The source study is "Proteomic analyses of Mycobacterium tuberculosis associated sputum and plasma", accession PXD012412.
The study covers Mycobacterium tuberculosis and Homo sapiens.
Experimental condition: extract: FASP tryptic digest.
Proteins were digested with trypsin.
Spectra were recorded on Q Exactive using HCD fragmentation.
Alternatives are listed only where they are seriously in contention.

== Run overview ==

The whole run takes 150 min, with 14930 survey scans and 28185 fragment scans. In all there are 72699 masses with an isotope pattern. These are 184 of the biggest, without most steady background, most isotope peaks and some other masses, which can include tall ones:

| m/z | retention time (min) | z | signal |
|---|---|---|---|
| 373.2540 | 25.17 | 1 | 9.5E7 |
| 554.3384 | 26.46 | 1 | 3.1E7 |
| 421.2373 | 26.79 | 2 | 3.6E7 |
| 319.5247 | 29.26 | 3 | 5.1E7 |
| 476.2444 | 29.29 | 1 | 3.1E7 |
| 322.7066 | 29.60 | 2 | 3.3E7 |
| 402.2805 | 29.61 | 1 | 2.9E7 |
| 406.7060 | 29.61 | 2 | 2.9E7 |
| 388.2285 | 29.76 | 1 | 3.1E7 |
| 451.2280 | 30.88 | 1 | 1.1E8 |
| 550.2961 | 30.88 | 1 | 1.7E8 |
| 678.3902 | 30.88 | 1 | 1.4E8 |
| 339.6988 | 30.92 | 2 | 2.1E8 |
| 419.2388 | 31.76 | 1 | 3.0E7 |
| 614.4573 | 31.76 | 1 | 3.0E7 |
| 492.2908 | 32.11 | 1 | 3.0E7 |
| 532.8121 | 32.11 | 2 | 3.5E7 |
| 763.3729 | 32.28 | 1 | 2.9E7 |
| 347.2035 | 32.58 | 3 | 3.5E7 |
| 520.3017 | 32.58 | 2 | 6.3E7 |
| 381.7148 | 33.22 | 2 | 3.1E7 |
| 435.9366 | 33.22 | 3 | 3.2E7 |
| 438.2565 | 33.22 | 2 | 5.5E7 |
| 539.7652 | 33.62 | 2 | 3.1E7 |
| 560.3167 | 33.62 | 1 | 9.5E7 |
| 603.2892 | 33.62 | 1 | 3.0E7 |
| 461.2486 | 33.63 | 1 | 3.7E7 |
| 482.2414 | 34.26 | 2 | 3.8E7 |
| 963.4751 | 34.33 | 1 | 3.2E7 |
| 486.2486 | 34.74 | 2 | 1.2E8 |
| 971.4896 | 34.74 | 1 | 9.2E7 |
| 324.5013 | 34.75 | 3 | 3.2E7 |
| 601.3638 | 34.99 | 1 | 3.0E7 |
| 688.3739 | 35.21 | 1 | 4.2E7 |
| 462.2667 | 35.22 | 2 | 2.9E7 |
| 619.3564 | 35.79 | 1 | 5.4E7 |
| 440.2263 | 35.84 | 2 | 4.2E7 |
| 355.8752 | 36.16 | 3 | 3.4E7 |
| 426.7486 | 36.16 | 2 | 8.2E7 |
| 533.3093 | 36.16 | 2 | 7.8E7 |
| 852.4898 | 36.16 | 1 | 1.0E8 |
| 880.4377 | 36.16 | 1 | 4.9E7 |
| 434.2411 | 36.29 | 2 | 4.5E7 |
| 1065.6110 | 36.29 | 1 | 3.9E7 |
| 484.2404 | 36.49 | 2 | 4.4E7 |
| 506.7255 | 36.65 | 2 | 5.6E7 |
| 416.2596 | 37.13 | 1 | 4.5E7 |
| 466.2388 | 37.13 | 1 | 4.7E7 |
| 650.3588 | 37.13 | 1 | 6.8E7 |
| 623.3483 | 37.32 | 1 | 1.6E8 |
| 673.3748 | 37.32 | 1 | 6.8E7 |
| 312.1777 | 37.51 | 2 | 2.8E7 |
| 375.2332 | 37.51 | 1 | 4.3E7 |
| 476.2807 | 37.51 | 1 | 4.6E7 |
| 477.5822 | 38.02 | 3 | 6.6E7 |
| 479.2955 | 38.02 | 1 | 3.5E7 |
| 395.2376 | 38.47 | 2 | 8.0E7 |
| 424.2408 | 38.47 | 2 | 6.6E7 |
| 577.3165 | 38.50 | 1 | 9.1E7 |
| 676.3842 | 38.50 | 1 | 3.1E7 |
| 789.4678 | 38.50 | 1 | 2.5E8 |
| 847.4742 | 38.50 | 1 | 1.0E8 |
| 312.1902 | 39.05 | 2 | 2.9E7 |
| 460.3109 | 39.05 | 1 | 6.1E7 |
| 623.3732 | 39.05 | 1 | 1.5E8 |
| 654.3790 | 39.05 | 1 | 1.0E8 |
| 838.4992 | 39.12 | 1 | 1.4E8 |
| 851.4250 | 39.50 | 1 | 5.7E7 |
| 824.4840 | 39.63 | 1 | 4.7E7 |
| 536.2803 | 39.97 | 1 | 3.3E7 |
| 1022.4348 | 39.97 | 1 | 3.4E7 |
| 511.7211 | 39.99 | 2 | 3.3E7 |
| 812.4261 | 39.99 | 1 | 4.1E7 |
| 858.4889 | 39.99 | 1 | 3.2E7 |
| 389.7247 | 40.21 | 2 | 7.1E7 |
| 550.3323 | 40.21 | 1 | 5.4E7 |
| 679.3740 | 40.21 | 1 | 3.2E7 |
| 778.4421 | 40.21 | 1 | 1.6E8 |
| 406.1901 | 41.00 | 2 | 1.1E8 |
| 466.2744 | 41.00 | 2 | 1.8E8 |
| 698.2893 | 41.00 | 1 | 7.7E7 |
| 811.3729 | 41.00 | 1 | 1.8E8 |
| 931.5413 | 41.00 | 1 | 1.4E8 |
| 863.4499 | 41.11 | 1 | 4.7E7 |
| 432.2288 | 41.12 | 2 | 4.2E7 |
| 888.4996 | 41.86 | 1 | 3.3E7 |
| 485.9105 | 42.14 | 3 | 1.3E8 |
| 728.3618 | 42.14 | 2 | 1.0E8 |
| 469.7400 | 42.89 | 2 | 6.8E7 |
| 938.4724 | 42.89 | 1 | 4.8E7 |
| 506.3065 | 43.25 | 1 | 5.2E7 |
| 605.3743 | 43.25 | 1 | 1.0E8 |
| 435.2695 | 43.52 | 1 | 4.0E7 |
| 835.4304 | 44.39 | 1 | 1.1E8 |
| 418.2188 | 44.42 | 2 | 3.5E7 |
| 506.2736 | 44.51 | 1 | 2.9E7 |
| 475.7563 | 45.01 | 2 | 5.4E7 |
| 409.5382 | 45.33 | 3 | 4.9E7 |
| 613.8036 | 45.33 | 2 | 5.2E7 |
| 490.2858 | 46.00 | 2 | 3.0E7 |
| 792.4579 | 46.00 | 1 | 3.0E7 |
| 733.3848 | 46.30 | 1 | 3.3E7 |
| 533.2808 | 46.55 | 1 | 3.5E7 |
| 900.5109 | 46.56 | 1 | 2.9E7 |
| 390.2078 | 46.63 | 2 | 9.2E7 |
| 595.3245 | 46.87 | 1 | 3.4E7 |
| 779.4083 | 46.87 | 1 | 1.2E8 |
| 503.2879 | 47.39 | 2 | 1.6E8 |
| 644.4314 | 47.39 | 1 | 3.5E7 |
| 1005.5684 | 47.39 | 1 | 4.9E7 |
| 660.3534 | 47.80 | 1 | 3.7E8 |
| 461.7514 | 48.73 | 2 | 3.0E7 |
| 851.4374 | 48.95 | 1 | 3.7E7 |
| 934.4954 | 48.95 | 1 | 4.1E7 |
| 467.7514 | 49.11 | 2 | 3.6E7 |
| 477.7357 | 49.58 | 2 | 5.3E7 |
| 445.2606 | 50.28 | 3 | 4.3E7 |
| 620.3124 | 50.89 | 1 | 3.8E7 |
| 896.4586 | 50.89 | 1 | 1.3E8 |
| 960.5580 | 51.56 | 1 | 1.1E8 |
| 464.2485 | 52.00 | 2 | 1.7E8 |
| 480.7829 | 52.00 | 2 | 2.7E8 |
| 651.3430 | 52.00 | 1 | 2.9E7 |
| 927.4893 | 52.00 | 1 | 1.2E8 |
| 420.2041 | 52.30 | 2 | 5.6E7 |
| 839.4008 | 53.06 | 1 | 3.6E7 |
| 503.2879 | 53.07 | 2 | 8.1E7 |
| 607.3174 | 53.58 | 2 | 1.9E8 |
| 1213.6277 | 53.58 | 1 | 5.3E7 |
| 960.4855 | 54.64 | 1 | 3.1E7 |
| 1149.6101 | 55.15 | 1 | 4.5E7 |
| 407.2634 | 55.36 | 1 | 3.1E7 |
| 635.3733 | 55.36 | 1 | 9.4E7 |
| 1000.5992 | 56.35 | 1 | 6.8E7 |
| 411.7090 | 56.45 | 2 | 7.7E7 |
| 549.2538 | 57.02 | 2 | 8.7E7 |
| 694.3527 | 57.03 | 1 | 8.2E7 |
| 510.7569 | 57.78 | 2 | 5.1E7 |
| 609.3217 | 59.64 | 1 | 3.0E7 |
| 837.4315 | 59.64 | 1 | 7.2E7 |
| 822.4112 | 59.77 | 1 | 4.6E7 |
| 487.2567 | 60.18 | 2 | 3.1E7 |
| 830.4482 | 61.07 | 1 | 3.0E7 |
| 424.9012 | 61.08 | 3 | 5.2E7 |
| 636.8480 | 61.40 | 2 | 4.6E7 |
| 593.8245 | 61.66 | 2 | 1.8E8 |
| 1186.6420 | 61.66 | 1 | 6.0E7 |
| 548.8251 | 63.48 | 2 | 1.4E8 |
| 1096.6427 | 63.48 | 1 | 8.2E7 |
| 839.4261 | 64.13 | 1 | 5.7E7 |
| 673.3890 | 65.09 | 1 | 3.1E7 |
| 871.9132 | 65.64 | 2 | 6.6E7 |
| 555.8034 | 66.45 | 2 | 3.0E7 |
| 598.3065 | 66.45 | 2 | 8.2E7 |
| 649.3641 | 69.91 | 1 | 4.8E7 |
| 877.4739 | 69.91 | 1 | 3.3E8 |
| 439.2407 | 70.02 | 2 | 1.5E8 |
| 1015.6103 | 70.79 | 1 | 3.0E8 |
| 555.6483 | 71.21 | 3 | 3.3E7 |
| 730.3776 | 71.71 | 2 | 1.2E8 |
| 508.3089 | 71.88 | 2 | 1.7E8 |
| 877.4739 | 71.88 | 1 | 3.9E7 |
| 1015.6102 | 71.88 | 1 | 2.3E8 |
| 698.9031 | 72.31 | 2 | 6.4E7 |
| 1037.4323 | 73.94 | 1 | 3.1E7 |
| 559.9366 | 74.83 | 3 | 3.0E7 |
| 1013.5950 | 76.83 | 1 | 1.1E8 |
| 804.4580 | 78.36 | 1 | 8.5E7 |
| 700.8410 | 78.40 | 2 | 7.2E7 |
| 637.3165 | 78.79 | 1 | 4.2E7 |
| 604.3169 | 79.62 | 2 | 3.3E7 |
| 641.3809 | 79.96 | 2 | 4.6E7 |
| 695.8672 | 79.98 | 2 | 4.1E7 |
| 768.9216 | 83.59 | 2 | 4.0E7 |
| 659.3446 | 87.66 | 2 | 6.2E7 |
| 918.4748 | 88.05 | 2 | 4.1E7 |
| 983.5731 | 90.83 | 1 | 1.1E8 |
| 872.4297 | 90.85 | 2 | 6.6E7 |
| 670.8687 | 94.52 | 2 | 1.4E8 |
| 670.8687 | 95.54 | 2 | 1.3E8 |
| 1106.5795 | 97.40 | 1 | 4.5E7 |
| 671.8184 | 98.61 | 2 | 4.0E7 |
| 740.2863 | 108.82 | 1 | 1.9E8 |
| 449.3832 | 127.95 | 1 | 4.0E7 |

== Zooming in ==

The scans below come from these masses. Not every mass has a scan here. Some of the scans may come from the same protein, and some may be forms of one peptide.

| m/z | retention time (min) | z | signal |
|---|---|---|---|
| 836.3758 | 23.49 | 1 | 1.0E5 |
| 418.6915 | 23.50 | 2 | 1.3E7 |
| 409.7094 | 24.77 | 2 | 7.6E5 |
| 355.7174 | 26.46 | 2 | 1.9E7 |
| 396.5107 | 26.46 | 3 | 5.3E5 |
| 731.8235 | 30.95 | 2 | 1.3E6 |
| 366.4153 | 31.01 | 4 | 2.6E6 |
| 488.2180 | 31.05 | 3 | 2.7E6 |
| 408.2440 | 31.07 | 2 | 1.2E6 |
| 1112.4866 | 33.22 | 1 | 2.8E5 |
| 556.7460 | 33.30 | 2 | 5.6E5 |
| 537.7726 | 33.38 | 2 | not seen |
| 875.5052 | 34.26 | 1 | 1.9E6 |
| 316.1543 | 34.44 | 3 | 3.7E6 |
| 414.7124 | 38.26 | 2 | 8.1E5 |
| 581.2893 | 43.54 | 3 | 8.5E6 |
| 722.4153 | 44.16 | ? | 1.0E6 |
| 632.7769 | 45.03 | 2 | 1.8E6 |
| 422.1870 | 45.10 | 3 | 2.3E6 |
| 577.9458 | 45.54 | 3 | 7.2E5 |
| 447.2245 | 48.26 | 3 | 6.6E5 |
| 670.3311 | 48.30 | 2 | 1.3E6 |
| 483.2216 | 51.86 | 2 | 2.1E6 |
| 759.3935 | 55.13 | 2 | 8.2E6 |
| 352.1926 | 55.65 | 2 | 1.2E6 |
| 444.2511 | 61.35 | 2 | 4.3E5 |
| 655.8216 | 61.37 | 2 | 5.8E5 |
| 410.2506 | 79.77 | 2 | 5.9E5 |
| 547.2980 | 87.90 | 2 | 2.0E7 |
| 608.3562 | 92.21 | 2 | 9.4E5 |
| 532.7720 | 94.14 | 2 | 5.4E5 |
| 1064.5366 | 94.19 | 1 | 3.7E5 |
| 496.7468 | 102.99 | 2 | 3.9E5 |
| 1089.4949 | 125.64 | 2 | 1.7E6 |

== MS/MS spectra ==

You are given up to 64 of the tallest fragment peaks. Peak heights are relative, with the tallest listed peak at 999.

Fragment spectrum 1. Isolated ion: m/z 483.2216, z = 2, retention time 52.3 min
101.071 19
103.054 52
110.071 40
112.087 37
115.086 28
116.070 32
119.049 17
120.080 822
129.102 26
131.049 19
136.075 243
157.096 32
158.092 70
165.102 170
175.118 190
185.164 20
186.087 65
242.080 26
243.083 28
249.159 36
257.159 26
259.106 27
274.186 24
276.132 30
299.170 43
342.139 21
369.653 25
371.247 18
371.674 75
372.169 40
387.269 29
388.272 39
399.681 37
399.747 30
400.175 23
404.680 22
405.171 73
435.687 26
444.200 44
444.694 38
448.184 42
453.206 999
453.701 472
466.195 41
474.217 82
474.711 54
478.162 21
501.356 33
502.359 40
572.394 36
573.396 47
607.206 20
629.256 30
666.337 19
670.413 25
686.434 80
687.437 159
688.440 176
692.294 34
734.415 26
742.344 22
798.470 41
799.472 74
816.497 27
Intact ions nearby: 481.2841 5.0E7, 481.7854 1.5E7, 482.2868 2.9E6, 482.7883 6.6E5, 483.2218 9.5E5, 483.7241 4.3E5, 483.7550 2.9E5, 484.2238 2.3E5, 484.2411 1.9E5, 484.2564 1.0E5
Matches: no reliable match

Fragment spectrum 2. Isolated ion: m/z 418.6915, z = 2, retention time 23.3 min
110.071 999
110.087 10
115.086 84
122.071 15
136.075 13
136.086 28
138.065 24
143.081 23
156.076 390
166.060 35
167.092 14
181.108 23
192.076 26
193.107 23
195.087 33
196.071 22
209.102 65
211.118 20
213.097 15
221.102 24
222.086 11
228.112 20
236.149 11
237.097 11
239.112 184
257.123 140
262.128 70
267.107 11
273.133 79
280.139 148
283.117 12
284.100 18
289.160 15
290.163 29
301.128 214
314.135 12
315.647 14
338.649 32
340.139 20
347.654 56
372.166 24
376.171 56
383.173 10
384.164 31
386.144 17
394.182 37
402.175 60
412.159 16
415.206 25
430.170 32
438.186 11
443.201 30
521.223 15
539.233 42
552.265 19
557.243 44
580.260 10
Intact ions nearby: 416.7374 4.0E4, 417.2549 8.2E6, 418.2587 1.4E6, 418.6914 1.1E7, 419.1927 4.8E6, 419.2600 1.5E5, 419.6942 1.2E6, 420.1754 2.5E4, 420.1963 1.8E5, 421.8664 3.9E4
Matches:
1) AAHYHTH (99%)
Marked peaks:
110.071  imm. H
115.086  a(2)
136.075  imm. Y
138.065  y(1)-H2O
143.081  b(2)
156.076  y(1)
181.108  internal AH-CO
209.102  internal AH
213.097  b(4)-H2O 2+
239.112  y(2)-H2O
257.123  y(2)
262.128  b(3)-H2O
273.133  internal HY-CO
280.139  b(3)
301.128  internal HY
338.649  y(5)-H2O 2+
347.654  y(5) 2+
372.166  internal AHY
376.171  y(3)-H2O
383.173  y(6) 2+
384.164  internal YHT-H2O
394.182  y(3)
402.175  internal YHT
415.206  a(4)
438.186  internal HYH
443.201  b(4)
539.233  y(4)-H2O
552.265  a(5)
557.243  y(4)
580.260  b(5)

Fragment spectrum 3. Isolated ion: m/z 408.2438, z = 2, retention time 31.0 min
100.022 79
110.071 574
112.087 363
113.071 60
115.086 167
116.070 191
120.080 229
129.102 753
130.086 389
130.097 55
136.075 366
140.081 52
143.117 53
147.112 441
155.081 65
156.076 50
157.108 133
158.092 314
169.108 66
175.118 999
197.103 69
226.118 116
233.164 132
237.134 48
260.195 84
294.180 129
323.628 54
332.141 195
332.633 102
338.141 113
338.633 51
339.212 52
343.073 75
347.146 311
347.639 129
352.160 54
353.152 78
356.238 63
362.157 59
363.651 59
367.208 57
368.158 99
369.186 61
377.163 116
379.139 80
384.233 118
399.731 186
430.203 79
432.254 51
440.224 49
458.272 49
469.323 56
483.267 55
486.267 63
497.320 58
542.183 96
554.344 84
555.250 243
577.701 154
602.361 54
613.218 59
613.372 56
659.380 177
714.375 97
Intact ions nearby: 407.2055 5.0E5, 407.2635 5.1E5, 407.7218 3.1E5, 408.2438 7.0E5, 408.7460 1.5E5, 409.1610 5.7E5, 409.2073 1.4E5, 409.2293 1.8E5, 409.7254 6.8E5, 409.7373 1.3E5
Matches:
1) RGAVLGSR (99%)
Marked peaks:
112.087  imm. R-NH3
157.108  y(1)-H2O
158.092  y(1)-NH3
175.118  y(1)
197.103  b(2)-NH3
356.238  a(4)
367.208  b(4)-NH3
384.233  b(4)
399.731  prec-NH3 2+
432.254  y(4)
469.323  a(5)
497.320  b(5)
554.344  b(6)
602.361  y(6)
659.380  y(7)

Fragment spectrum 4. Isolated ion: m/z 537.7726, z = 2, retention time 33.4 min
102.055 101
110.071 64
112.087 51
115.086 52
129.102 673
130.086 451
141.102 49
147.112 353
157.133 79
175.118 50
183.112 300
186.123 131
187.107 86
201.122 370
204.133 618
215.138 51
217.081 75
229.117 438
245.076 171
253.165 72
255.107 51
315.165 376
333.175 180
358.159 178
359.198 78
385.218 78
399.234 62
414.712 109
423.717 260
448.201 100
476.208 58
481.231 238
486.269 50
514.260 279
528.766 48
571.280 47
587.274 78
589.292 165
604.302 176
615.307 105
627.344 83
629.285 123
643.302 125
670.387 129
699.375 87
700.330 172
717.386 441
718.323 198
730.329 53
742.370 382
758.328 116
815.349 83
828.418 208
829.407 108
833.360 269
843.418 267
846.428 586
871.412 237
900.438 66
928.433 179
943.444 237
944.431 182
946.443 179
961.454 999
Matches:
1) LDELRDEGK (99%)
Marked peaks:
102.055  imm. E
112.087  imm. R-NH3
129.102  y(1)-H2O
130.086  y(1)-NH3
147.112  y(1)
186.123  y(2)-H2O
187.107  y(2)-NH3
201.122  a(2)
204.133  y(2)
217.081  internal DE-CO
229.117  b(2)
245.076  internal DE
315.165  y(3)-H2O
333.175  y(3)
358.159  b(3)
359.198  y(6) 2+
385.218  internal LRD
399.234  internal ELR
414.712  y(7)-H2O 2+
423.717  y(7) 2+
448.201  y(4)
481.231  y(8) 2+
514.260  internal DELR
528.766  prec-H2O 2+
587.274  y(5)-NH3
604.302  y(5)
627.344  b(5)
699.375  y(6)-H2O
717.386  y(6)
742.370  b(6)
828.418  y(7)-H2O
829.407  y(7)-NH3
843.418  a(7)
846.428  y(7)
871.412  b(7)
900.438  a(8)
928.433  b(8)
943.444  y(8)-H2O
944.431  y(8)-NH3
961.454  y(8)

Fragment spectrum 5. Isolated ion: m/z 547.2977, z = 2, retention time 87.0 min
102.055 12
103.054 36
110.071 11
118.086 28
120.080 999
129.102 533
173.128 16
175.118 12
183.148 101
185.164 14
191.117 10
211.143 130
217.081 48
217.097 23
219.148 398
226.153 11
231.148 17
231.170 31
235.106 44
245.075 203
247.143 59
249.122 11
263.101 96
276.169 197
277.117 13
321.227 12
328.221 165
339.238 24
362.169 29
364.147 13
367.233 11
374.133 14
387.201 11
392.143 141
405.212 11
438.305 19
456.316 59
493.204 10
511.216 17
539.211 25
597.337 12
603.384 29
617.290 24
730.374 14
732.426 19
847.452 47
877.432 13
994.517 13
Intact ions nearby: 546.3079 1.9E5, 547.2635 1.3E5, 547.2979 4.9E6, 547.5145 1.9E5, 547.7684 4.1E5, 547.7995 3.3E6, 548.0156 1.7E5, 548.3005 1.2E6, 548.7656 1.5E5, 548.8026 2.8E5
Matches:
1) VFDEFKPLV (99%)
Marked peaks:
102.055  imm. E
118.086  y(1)
120.080  imm. F
183.148  internal PL-CO
211.143  internal PL
217.081  internal DE-CO
219.148  a(2)
226.153  internal KP
231.170  y(2)
235.106  internal FD-CO
245.075  internal DE
247.143  b(2)
249.122  internal EF-CO
263.101  internal FD
276.169  internal FK
277.117  internal EF
328.221  y(3)
339.238  internal KPL
362.169  b(3)
374.133  internal FDE-H2O
387.201  internal EFK-H2O
392.143  internal FDE
405.212  internal EFK
438.305  y(4)-H2O
456.316  y(4)
539.211  internal FDEF
603.384  y(5)
732.426  y(6)
847.452  y(7)
994.517  y(8)

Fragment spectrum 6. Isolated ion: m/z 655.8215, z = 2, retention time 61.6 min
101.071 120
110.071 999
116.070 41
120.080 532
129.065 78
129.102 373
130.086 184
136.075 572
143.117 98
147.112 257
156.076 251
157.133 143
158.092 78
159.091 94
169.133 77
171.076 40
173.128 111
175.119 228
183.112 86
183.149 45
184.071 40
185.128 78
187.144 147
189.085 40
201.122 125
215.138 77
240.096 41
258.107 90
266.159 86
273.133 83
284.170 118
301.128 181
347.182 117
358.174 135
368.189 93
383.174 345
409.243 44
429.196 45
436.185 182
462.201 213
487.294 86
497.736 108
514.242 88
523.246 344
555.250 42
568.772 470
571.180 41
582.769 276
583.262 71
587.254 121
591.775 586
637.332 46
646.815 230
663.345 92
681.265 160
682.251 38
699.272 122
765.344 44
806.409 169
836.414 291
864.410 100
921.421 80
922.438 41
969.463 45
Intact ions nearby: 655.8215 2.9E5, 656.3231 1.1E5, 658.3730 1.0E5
Matches:
1) ALNSIIDVYHK, carrying a calcium ion in place of two protons (+37.947 Da) at an undetermined site (90%)
Marked peaks:
110.071  imm. H
129.102  y(1)-H2O
130.086  y(1)-NH3
136.075  imm. Y
147.112  y(1)
157.133  a(2)
185.128  b(2)
266.159  y(2)-H2O
284.170  y(2)
368.189  b(4)-H2O
497.736  y(8)-H2O 2+
555.250  y(9)-NH3 2+
582.769  b(10) 2+
646.815  prec-H2O 2+
681.265  y(5)-H2O
682.251  y(5)-NH3
699.272  y(5)
765.344  b(7)
836.414  a(8)
864.410  b(8)

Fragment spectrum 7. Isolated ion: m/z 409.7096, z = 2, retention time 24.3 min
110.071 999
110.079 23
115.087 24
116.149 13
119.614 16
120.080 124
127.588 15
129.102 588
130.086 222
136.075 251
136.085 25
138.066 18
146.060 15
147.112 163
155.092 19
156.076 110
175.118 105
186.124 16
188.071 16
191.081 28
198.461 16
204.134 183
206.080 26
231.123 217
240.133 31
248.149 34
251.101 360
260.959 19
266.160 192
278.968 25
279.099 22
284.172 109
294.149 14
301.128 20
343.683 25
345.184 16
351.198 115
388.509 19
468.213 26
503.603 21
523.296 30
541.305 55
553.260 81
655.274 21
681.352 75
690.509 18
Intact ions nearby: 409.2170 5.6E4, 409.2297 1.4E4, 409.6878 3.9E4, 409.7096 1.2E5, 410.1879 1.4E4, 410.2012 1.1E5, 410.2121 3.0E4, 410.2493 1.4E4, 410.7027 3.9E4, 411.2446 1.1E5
Matches:
1) HKSDFGK (99%)
Marked peaks:
110.071  imm. H
120.080  imm. F
129.102  y(1)-H2O
130.086  y(1)-NH3
147.112  y(1)
186.124  y(2)-H2O
204.134  y(2)
248.149  b(2)-H2O
266.160  b(2)
351.198  y(3)
468.213  b(4)
553.260  y(5)
655.274  b(6)-NH3
681.352  y(6)

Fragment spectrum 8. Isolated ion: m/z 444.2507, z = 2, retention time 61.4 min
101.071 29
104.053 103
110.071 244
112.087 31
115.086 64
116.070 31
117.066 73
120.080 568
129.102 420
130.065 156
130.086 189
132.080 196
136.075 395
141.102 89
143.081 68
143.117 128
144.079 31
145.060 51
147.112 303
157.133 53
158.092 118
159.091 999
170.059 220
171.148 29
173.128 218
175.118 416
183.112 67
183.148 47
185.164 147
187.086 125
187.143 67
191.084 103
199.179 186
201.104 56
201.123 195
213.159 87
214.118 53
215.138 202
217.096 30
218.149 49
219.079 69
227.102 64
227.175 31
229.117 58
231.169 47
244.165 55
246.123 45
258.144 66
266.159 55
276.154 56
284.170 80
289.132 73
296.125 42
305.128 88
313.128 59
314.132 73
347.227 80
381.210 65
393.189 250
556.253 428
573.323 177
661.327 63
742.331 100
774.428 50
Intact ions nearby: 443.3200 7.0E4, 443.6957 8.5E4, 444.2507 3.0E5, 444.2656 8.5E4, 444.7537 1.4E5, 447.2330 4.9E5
Matches:
1) IIDVYHK (45%)
Marked peaks:
110.071  imm. H
129.102  y(1)-H2O
130.086  y(1)-NH3
136.075  imm. Y
147.112  y(1)
199.179  a(2)
227.175  b(2)
266.159  y(2)-H2O
284.170  y(2)
661.327  y(5)

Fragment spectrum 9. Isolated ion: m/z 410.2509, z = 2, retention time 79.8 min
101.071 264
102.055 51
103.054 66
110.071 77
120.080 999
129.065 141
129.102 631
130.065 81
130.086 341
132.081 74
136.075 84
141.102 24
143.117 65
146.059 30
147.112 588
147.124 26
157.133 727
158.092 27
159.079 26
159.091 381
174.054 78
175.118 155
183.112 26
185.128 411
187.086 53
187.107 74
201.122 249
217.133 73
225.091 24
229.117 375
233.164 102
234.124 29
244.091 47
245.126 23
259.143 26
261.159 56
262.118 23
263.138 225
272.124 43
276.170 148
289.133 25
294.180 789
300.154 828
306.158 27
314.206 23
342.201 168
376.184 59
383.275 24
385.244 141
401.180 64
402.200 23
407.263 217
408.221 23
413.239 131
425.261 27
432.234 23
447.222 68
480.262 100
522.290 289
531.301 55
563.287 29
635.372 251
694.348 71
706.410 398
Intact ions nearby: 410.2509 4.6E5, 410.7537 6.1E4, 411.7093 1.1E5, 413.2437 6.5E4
Matches:
1) IAIDLFK (99%)
Marked peaks:
120.080  imm. F
129.102  y(1)-H2O
130.086  y(1)-NH3
147.112  y(1)
157.133  a(2)
185.128  b(2)
201.122  internal ID-CO
229.117  internal ID
233.164  internal LF-CO
261.159  internal LF
276.170  y(2)-H2O
294.180  y(2)
300.154  internal AID
342.201  internal IDL
376.184  internal DLF
385.244  a(4)
407.263  y(3)
413.239  b(4)
522.290  y(4)
635.372  y(5)
706.410  y(6)

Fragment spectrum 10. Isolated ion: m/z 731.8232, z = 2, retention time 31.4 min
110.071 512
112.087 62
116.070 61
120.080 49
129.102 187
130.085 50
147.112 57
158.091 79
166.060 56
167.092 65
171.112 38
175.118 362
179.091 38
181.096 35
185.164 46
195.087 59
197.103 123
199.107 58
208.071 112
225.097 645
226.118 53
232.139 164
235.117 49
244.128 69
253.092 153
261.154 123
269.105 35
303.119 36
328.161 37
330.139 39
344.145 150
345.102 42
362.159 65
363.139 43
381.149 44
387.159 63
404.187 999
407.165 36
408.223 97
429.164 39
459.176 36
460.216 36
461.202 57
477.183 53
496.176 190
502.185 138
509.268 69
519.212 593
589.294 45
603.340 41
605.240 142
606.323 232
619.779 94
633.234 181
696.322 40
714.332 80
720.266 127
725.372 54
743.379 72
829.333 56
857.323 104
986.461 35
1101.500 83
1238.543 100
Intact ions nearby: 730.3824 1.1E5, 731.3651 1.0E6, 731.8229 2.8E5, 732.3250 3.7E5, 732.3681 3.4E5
Matches:
1) SHHDQDHPTFNK (99%)
Marked peaks:
110.071  imm. H
120.080  imm. F
129.102  y(1)-H2O
130.085  y(1)-NH3
147.112  y(1)
171.112  internal PT-CO
181.096  internal PT-H2O
197.103  a(2)
199.107  internal PT
225.097  b(2)
235.117  internal HP
244.128  y(2)-NH3
253.092  internal HD
261.154  y(2)
344.145  b(3)-H2O
362.159  b(3)
381.149  internal HDQ
408.223  y(3)
429.164  b(7) 2+
459.176  b(4)-H2O
460.216  internal PTFN
477.183  b(4)
496.176  internal HDQD
509.268  y(4)
519.212  b(9)-H2O 2+
589.294  y(5)-NH3
605.240  b(5)
606.323  y(5)
619.779  y(10) 2+
720.266  b(6)
725.372  y(6)-H2O
743.379  y(6)
829.333  a(7)
857.323  b(7)
986.461  y(8)
1101.500  y(9)
1238.543  y(10)

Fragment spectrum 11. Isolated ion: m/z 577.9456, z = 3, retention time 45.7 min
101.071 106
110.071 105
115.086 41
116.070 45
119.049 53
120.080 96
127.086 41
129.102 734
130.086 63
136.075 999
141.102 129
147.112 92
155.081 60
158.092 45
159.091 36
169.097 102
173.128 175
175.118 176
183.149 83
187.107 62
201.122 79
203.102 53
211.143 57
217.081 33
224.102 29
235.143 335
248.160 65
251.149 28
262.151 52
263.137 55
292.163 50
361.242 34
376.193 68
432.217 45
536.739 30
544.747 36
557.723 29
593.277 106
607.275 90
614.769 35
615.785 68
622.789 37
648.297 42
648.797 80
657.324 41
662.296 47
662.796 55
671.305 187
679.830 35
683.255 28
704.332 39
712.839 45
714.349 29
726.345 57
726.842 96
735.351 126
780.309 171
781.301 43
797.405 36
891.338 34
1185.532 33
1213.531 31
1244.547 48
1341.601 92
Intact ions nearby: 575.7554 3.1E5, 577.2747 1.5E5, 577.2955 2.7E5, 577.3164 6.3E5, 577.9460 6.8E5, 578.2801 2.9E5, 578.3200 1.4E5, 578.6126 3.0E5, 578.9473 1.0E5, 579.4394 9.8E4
Matches:
1) MERAGPAGEEGGAREGR via the M+2 peak (35%)
Marked peaks:
158.092  y(1)-NH3
175.118  y(1)
544.747  y(11) 2+
593.277  y(12) 2+
607.275  b(13) 2+
648.297  y(14)-H2O 2+
648.797  y(14)-NH3 2+
657.324  y(14) 2+
726.345  y(15)-H2O 2+
726.842  y(15)-NH3 2+
735.351  y(15) 2+
1185.532  a(13)
1213.531  b(13)

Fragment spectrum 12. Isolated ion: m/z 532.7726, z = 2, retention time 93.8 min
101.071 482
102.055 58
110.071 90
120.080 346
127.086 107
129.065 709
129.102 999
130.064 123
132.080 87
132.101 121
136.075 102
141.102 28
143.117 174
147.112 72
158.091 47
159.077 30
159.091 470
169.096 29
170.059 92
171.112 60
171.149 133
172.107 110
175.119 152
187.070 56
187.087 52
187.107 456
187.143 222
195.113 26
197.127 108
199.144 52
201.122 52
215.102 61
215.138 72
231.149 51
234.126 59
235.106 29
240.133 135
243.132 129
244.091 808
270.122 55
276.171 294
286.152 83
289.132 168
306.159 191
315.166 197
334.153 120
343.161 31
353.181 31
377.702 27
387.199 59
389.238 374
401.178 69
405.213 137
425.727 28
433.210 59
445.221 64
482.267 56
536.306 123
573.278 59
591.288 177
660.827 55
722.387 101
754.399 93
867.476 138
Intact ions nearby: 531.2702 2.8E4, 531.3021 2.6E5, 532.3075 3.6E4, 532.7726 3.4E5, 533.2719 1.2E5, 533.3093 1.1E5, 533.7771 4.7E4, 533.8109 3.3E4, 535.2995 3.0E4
Matches:
1) GADVWFKEL (99%)
Marked peaks:
101.071  a(2)
102.055  imm. E
120.080  imm. F
129.065  b(2)
132.101  y(1)
159.091  imm. W
243.132  y(2)-H2O
244.091  b(3)
315.166  a(4)
343.161  b(4)
353.181  y(5)-NH3 2+
387.199  internal FKE-H2O
389.238  y(3)
401.178  internal DVW
405.213  internal FKE
536.306  y(4)
591.288  internal WFKE
722.387  y(5)

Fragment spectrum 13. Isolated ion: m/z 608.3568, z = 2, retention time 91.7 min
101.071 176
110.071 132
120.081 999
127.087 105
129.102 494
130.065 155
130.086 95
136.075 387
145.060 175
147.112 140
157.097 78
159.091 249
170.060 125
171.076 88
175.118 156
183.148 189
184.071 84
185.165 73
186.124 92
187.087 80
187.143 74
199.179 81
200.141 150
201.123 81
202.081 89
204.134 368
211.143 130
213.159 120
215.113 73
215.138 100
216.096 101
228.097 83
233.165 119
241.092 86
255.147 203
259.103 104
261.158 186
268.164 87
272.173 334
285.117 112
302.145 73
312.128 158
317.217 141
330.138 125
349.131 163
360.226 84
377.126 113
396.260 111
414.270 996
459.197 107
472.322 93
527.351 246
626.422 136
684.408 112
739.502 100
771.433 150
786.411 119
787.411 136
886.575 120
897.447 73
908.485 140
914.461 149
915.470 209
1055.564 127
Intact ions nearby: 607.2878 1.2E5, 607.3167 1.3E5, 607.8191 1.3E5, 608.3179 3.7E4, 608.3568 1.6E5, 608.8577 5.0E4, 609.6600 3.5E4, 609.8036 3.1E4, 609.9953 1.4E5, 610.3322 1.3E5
Matches:
1) SGGGAFLVLPLGK (99%)
Marked peaks:
120.081  imm. F
129.102  y(1)-H2O
130.086  y(1)-NH3
145.060  b(2)
147.112  y(1)
184.071  b(3)-H2O
186.124  y(2)-H2O
202.081  b(3)
204.134  y(2)
241.092  b(4)-H2O
259.103  b(4)
268.164  internal PLG
302.145  a(5)
312.128  b(5)-H2O
317.217  y(3)
330.138  b(5)
360.226  internal FLV
396.260  y(4)-H2O
414.270  y(4)
459.197  b(6)-H2O
527.351  y(5)
626.422  y(6)
739.502  y(7)
886.575  y(8)

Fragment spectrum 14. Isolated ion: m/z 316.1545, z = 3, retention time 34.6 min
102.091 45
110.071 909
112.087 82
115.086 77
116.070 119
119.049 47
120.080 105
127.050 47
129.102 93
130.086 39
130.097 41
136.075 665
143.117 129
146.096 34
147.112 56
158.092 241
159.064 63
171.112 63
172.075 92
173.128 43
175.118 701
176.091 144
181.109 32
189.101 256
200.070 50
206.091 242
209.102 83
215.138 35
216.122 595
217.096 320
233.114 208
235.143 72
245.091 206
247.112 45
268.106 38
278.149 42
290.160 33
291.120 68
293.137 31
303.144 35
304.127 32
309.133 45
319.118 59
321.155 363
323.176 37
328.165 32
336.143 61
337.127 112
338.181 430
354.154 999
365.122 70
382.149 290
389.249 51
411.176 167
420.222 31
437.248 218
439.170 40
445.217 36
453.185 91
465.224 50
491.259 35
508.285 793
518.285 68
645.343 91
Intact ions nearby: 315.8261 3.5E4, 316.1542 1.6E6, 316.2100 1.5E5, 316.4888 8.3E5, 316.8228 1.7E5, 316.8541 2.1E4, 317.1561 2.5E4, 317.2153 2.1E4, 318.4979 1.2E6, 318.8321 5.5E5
Matches:
1) GN(-17.03)FHAVYR (70%)
Marked peaks:
110.071  imm. H
112.087  imm. R-NH3
120.080  imm. F
127.050  a(2)
136.075  imm. Y
143.117  internal AV-CO
158.092  y(1)-NH3
171.112  internal AV
175.118  y(1)
181.109  internal HA-CO
209.102  internal HA
217.096  internal N(-17.03)F-CO
245.091  internal N(-17.03)F
321.155  y(2)-NH3
323.176  y(5) 2+
338.181  y(2)
382.149  internal N(-17.03)FH
411.176  a(4)
420.222  y(3)-NH3
437.248  y(3)
439.170  b(4)
445.217  y(7) 2+
453.185  internal N(-17.03)FHA
491.259  y(4)-NH3
508.285  y(4)
645.343  y(5)

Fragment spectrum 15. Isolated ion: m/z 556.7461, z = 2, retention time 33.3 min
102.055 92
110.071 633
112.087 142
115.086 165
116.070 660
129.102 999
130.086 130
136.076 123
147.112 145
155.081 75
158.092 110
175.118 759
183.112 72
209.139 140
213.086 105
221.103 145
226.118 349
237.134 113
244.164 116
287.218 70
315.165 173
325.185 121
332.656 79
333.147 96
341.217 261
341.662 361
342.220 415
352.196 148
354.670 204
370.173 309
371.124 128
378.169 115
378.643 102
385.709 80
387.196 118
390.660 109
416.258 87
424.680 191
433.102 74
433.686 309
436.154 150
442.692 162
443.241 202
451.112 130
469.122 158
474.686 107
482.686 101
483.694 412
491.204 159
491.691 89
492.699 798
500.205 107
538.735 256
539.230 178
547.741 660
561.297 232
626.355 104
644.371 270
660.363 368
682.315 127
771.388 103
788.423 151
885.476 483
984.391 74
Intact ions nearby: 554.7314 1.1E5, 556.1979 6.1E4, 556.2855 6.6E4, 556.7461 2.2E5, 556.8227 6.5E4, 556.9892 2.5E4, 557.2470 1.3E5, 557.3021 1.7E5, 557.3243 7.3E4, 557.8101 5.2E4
Against scan 4, the neutral mass is about 37.95 Da heavier. Recurring here: that scan's y(1). Shifted by that mass, divided by the ion's charge: scan 4's y(3) to 371.124, y(6) 2+ to 378.169, y(7) 2+ to 442.692, y(8) 2+ to 500.205.
Matches:
1) LDELRDEGK with a calcium ion in place of two protons (+37.947 Da) (unlocalised) (90%)
Marked peaks:
102.055  imm. E
112.087  imm. R-NH3
129.102  y(1)-H2O
130.086  y(1)-NH3
147.112  y(1)
371.124  y(3)
378.169  y(6) 2+
433.686  y(7)-H2O 2+
442.692  y(7) 2+
469.122  y(4)-NH3
474.686  b(8)-H2O 2+
483.694  b(8) 2+
491.204  y(8)-H2O 2+
491.691  y(8)-NH3 2+
500.205  y(8) 2+
547.741  prec-H2O 2+

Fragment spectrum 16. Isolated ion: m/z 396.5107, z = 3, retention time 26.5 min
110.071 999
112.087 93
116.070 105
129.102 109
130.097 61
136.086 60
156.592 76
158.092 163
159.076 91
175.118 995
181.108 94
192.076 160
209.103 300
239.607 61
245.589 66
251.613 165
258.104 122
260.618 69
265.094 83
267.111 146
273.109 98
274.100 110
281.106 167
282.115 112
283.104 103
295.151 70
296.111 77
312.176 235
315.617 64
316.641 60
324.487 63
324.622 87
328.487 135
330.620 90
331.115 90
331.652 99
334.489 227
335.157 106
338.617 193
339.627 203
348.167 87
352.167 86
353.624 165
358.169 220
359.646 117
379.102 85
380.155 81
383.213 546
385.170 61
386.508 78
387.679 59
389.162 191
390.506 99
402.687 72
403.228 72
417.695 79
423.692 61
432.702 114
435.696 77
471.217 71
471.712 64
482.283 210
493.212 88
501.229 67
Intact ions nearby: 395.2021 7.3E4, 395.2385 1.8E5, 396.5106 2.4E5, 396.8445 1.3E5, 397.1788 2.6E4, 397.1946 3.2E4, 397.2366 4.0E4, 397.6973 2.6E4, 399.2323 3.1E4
Matches:
1) DAHKSEVAHR and a calcium ion in place of two protons (+37.947 Da), position not fixed by the fragments (90%)
Marked peaks:
110.071  imm. H
112.087  imm. R-NH3
156.592  y(2) 2+
158.092  y(1)-NH3
159.076  a(2)
175.118  y(1)
181.108  internal AH-CO
209.103  internal AH
295.151  y(2)-NH3
312.176  y(2)
334.489  y(8) 3+
353.624  b(6) 2+
358.169  y(9) 3+
359.646  y(6)-H2O 2+
383.213  y(3)
390.506  prec-H2O 3+
432.702  y(7) 2+
482.283  y(4)
501.229  y(8) 2+

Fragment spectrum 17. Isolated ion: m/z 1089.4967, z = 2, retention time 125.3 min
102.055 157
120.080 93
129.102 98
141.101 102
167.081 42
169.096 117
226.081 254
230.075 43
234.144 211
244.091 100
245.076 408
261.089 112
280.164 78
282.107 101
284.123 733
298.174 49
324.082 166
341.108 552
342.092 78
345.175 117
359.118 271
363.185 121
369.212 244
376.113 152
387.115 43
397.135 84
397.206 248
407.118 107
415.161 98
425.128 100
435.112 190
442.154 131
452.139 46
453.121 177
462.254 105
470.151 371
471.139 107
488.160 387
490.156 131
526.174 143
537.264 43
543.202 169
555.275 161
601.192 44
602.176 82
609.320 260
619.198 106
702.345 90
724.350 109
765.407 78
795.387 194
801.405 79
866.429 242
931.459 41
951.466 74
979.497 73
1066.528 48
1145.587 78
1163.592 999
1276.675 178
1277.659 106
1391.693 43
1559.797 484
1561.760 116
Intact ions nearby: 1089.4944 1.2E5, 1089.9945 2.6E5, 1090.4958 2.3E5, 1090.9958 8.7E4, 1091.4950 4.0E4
Matches:
1) ENDEMPADLPSLAADFVESK (99%)
Marked peaks:
102.055  a(1)
120.080  imm. F
129.102  y(1)-H2O
141.101  internal PA-CO
169.096  internal PA
226.081  b(2)-H2O
230.075  internal ND
234.144  y(2)
244.091  b(2)
245.076  internal DE
261.089  internal EM
280.164  internal LPS-H2O
284.123  internal PAD
298.174  internal LPS
341.108  b(3)-H2O
342.092  b(3)-NH3
345.175  y(3)-H2O
359.118  b(3)
363.185  y(3)
369.212  internal PSLA
376.113  internal DEM
397.206  internal PADL
415.161  internal MPAD
462.254  y(4)
470.151  b(4)-H2O
471.139  b(4)-NH3
488.160  b(4)
490.156  internal NDEM
555.275  internal PSLAAD
601.192  b(5)-H2O
602.176  b(5)-NH3
609.320  y(5)
619.198  b(5)
724.350  y(6)
795.387  y(7)
866.429  y(8)
979.497  y(9)
1066.528  y(10)
1145.587  y(11)-H2O
1163.592  y(11)
1276.675  y(12)
1391.693  y(13)
1559.797  y(15)

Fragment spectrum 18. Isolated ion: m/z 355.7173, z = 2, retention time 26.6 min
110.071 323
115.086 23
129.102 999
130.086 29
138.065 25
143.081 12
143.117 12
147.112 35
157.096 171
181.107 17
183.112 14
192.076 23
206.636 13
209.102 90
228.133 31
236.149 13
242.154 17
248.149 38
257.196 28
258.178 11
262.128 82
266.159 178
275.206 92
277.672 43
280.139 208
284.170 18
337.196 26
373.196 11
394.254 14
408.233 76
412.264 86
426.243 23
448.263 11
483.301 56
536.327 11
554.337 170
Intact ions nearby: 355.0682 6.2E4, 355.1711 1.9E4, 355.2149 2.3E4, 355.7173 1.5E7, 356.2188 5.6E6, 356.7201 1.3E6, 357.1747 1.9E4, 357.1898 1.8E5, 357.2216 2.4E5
Matches:
1) GVAAHKK (99%)
Marked peaks:
110.071  imm. H
115.086  internal AA-CO
129.102  a(2)
130.086  y(1)-NH3
143.081  internal AA
147.112  y(1)
157.096  b(2)
181.107  internal AH-CO
209.102  internal AH
228.133  b(3)
242.154  y(4) 2+
257.196  y(2)-H2O
258.178  y(2)-NH3
266.159  internal HK
275.206  y(2)
277.672  y(5) 2+
280.139  internal AAH
337.196  internal AHK
394.254  y(3)-H2O
408.233  internal AAHK
412.264  y(3)
483.301  y(4)
554.337  y(5)

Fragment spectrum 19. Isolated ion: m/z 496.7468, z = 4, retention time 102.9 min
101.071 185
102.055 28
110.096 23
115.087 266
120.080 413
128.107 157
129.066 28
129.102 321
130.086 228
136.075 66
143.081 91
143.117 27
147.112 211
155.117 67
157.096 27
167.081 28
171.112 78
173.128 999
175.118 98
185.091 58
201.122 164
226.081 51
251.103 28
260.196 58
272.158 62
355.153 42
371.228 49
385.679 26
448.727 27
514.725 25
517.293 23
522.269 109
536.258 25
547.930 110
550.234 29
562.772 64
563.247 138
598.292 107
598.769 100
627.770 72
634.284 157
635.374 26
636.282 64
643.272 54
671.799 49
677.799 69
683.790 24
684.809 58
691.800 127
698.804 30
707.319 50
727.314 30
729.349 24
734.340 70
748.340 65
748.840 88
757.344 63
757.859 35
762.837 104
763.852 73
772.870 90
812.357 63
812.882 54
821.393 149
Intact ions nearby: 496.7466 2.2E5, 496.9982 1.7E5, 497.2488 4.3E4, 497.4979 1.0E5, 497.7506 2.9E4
Matches: no peptide assigned

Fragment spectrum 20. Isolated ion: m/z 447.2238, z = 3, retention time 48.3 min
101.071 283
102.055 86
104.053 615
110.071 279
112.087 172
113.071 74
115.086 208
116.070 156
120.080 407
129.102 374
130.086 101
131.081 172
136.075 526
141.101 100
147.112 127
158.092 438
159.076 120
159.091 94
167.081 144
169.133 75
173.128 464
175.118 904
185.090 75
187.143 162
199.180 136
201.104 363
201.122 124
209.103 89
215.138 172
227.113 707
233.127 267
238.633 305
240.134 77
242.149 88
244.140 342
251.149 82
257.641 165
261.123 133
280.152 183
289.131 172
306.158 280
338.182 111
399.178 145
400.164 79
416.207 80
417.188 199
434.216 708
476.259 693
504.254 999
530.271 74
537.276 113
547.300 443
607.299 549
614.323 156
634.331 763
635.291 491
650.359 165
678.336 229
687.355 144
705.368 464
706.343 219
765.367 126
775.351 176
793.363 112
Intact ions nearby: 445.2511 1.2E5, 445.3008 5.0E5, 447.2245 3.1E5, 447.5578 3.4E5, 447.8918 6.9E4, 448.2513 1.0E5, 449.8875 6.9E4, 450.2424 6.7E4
Matches:
1) SRPYMASLQMR (99%)
Marked peaks:
101.071  imm. Q
104.053  imm. M
112.087  imm. R-NH3
131.081  internal AS-CO
136.075  imm. Y
158.092  y(1)-NH3
159.076  internal AS
173.128  internal SL-CO
175.118  y(1)
201.122  internal SL
227.113  b(2)-NH3
233.127  internal PY-CO
242.149  internal LQ
244.140  b(2)
261.123  internal PY
289.131  y(2)-NH3
306.158  y(2)
416.207  y(3)-H2O
417.188  y(3)-NH3
434.216  y(3)
476.259  a(4)
504.254  b(4)
530.271  y(4)-NH3
547.300  y(4)
607.299  a(5)
634.331  y(5)
635.291  b(5)
687.355  y(6)-H2O
705.368  y(6)
765.367  a(7)
775.351  b(7)-H2O
793.363  b(7)

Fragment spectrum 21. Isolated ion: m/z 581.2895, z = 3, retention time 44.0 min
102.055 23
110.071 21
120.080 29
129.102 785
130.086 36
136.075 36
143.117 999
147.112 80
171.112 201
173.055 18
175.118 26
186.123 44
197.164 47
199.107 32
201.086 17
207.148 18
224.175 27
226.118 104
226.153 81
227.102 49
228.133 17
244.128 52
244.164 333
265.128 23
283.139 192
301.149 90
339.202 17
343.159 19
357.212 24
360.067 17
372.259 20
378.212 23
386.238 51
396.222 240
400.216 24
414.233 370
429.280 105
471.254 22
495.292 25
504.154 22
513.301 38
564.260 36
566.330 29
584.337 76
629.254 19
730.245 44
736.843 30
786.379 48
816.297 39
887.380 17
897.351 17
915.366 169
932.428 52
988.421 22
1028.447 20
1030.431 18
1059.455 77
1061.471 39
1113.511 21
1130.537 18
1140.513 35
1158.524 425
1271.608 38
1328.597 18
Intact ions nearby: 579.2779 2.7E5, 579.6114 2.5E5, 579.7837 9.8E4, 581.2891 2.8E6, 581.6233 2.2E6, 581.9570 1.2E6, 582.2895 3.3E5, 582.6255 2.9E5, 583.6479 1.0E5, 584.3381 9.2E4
Matches:
1) EVKNLVEKTNC(+57.02)ELK plus a potassium ion in place of a proton (+37.956 Da), site not determined (40%)
Marked peaks:
102.055  a(1)
129.102  y(1)-H2O
130.086  y(1)-NH3
147.112  y(1)
339.202  b(3)-H2O
357.212  b(3)
471.254  b(4)
566.330  b(5)-H2O
584.337  b(5)
1059.455  y(8)
1140.513  y(9)-H2O
1158.524  y(9)
1271.608  y(10)

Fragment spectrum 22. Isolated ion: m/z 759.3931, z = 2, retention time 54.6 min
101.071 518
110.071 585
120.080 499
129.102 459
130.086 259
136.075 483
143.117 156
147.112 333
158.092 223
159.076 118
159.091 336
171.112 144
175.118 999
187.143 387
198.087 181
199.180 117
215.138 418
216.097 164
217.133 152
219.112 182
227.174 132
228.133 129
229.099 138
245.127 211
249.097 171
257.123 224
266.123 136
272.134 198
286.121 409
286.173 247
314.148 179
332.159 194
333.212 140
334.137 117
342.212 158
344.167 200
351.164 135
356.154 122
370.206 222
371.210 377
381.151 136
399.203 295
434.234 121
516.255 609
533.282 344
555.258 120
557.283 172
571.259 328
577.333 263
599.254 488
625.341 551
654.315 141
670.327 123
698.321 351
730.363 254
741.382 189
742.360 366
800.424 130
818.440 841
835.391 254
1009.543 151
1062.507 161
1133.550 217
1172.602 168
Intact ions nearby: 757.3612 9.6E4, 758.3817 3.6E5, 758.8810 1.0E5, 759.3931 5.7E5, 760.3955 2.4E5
Matches:
1) TLAVANITNADSATR (99%)
Marked peaks:
158.092  y(1)-NH3
175.118  y(1)
187.143  a(2)
215.138  b(2)
286.173  b(3)
434.234  y(4)
835.391  y(8)
1062.507  y(10)
1133.550  y(11)

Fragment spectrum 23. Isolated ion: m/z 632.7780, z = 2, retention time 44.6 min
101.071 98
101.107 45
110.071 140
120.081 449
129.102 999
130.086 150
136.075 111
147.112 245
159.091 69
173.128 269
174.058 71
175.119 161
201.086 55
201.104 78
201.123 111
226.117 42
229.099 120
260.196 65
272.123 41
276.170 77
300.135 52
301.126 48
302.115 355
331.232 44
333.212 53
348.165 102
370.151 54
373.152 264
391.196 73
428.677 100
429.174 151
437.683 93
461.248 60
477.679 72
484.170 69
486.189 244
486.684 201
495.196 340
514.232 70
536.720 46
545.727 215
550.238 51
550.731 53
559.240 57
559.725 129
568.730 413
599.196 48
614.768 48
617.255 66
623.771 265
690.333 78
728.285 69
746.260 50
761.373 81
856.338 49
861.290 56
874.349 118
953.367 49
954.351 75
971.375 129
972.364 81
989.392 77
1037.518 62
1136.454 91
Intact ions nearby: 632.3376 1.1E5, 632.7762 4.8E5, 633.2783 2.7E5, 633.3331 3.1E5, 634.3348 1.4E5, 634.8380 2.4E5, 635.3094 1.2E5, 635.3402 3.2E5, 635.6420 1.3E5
Matches:
1) FKDLGEENFK, carrying a calcium ion in place of two protons (+37.947 Da) at an undetermined site (90%)
Marked peaks:
101.107  imm. K
120.081  imm. F
129.102  y(1)-H2O
130.086  y(1)-NH3
147.112  y(1)
276.170  b(2)
391.196  b(3)
428.677  y(7)-H2O 2+
429.174  b(7) 2+
437.683  y(7) 2+
477.679  b(8)-NH3 2+
486.189  b(8) 2+
486.684  y(8)-NH3 2+
495.196  y(8) 2+
550.238  y(9)-H2O 2+
559.240  y(9) 2+
559.725  b(9) 2+
623.771  prec-H2O 2+
856.338  y(7)-H2O
874.349  y(7)
953.367  b(8)-H2O
954.351  b(8)-NH3
971.375  b(8)
972.364  y(8)-NH3
989.392  y(8)

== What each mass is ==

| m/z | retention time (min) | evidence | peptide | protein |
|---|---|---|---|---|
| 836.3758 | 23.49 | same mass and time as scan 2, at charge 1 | AAHYHTH | S100A12 |
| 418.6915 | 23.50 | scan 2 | AAHYHTH | S100A12 |
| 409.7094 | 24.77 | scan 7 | HKSDFGK | CALR |
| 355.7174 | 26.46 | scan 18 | GVAAHKK | S100A8 |
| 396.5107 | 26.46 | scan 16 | DAHKSEVAHR plus a calcium ion in place of two protons (+37.947 Da), site not determined | ALB |
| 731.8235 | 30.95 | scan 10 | SHHDQDHPTFNK | SERPINA1 |
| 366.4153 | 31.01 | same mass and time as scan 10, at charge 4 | SHHDQDHPTFNK | SERPINA1 |
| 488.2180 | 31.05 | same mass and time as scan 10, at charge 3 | SHHDQDHPTFNK | SERPINA1 |
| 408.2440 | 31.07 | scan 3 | RGAVLGSR | QSOX1 |
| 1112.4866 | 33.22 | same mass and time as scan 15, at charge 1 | LDELRDEGK and a calcium ion in place of two protons (+37.947 Da), position not fixed by the fragments | ALB |
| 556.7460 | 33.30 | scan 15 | LDELRDEGK, carrying a calcium ion in place of two protons (+37.947 Da) at an undetermined site | ALB |
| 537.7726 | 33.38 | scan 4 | LDELRDEGK | ALB |
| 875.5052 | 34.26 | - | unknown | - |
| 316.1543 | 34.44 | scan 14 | GN(-17.03)FHAVYR (uncertain) | S100A8, if the peptide is right |
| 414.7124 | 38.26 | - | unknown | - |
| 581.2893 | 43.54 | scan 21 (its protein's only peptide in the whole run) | EVKNLVEKTNC(+57.02)ELK plus a potassium ion in place of a proton (+37.956 Da), site not determined (only a guess) | PADI2, if the peptide is right (rests on one peptide) |
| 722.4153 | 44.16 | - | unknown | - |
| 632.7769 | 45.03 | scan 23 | FKDLGEENFK with a calcium ion in place of two protons (+37.947 Da); the site is not settled | ALB |
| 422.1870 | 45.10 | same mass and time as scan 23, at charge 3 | FKDLGEENFK, carrying a calcium ion in place of two protons (+37.947 Da) at an undetermined site | ALB |
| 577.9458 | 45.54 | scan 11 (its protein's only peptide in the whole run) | MERAGPAGEEGGAREGR via the M+2 peak (only a guess) | ARL6IP4 (or a close relative), if the peptide is right (rests on one peptide) |
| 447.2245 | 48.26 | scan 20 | SRPYMASLQMR | PRTN3 |
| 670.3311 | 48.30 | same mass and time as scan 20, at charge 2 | SRPYMASLQMR | PRTN3 |
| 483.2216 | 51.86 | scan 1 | unknown | - |
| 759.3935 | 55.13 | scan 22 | TLAVANITNADSATR | STOM |
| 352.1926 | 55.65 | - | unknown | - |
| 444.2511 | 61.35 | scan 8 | IIDVYHK (only a guess) | S100A8, if the peptide is right |
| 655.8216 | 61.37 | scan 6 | ALNSIIDVYHK, carrying a calcium ion in place of two protons (+37.947 Da) at an undetermined site | S100A8 |
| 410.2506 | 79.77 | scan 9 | IAIDLFK | SERPIND1 |
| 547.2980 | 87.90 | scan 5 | VFDEFKPLV | ALB |
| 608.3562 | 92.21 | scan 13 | SGGGAFLVLPLGK | CORO1A |
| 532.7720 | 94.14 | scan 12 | GADVWFKEL | S100A8 |
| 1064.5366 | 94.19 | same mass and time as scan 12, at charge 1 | GADVWFKEL | S100A8 |
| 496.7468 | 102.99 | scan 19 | unknown | - |
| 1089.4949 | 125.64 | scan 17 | ENDEMPADLPSLAADFVESK | ALB |

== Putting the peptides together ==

- Scans 4, 5, 15, 16, 17 and 23: 5 peptides of Albumin (ALB, P02768). These scans cover residues 25-44, 206-214, 318-337 and 397-405 of its 609 residues.
- Scans 6, 12 and 18: 3 peptides of Protein S100-A8 (S100A8, P05109). These scans cover residues 8-18, 50-58 and 79-85 of its 93 residues. Scans 8 and 14 may belong here too.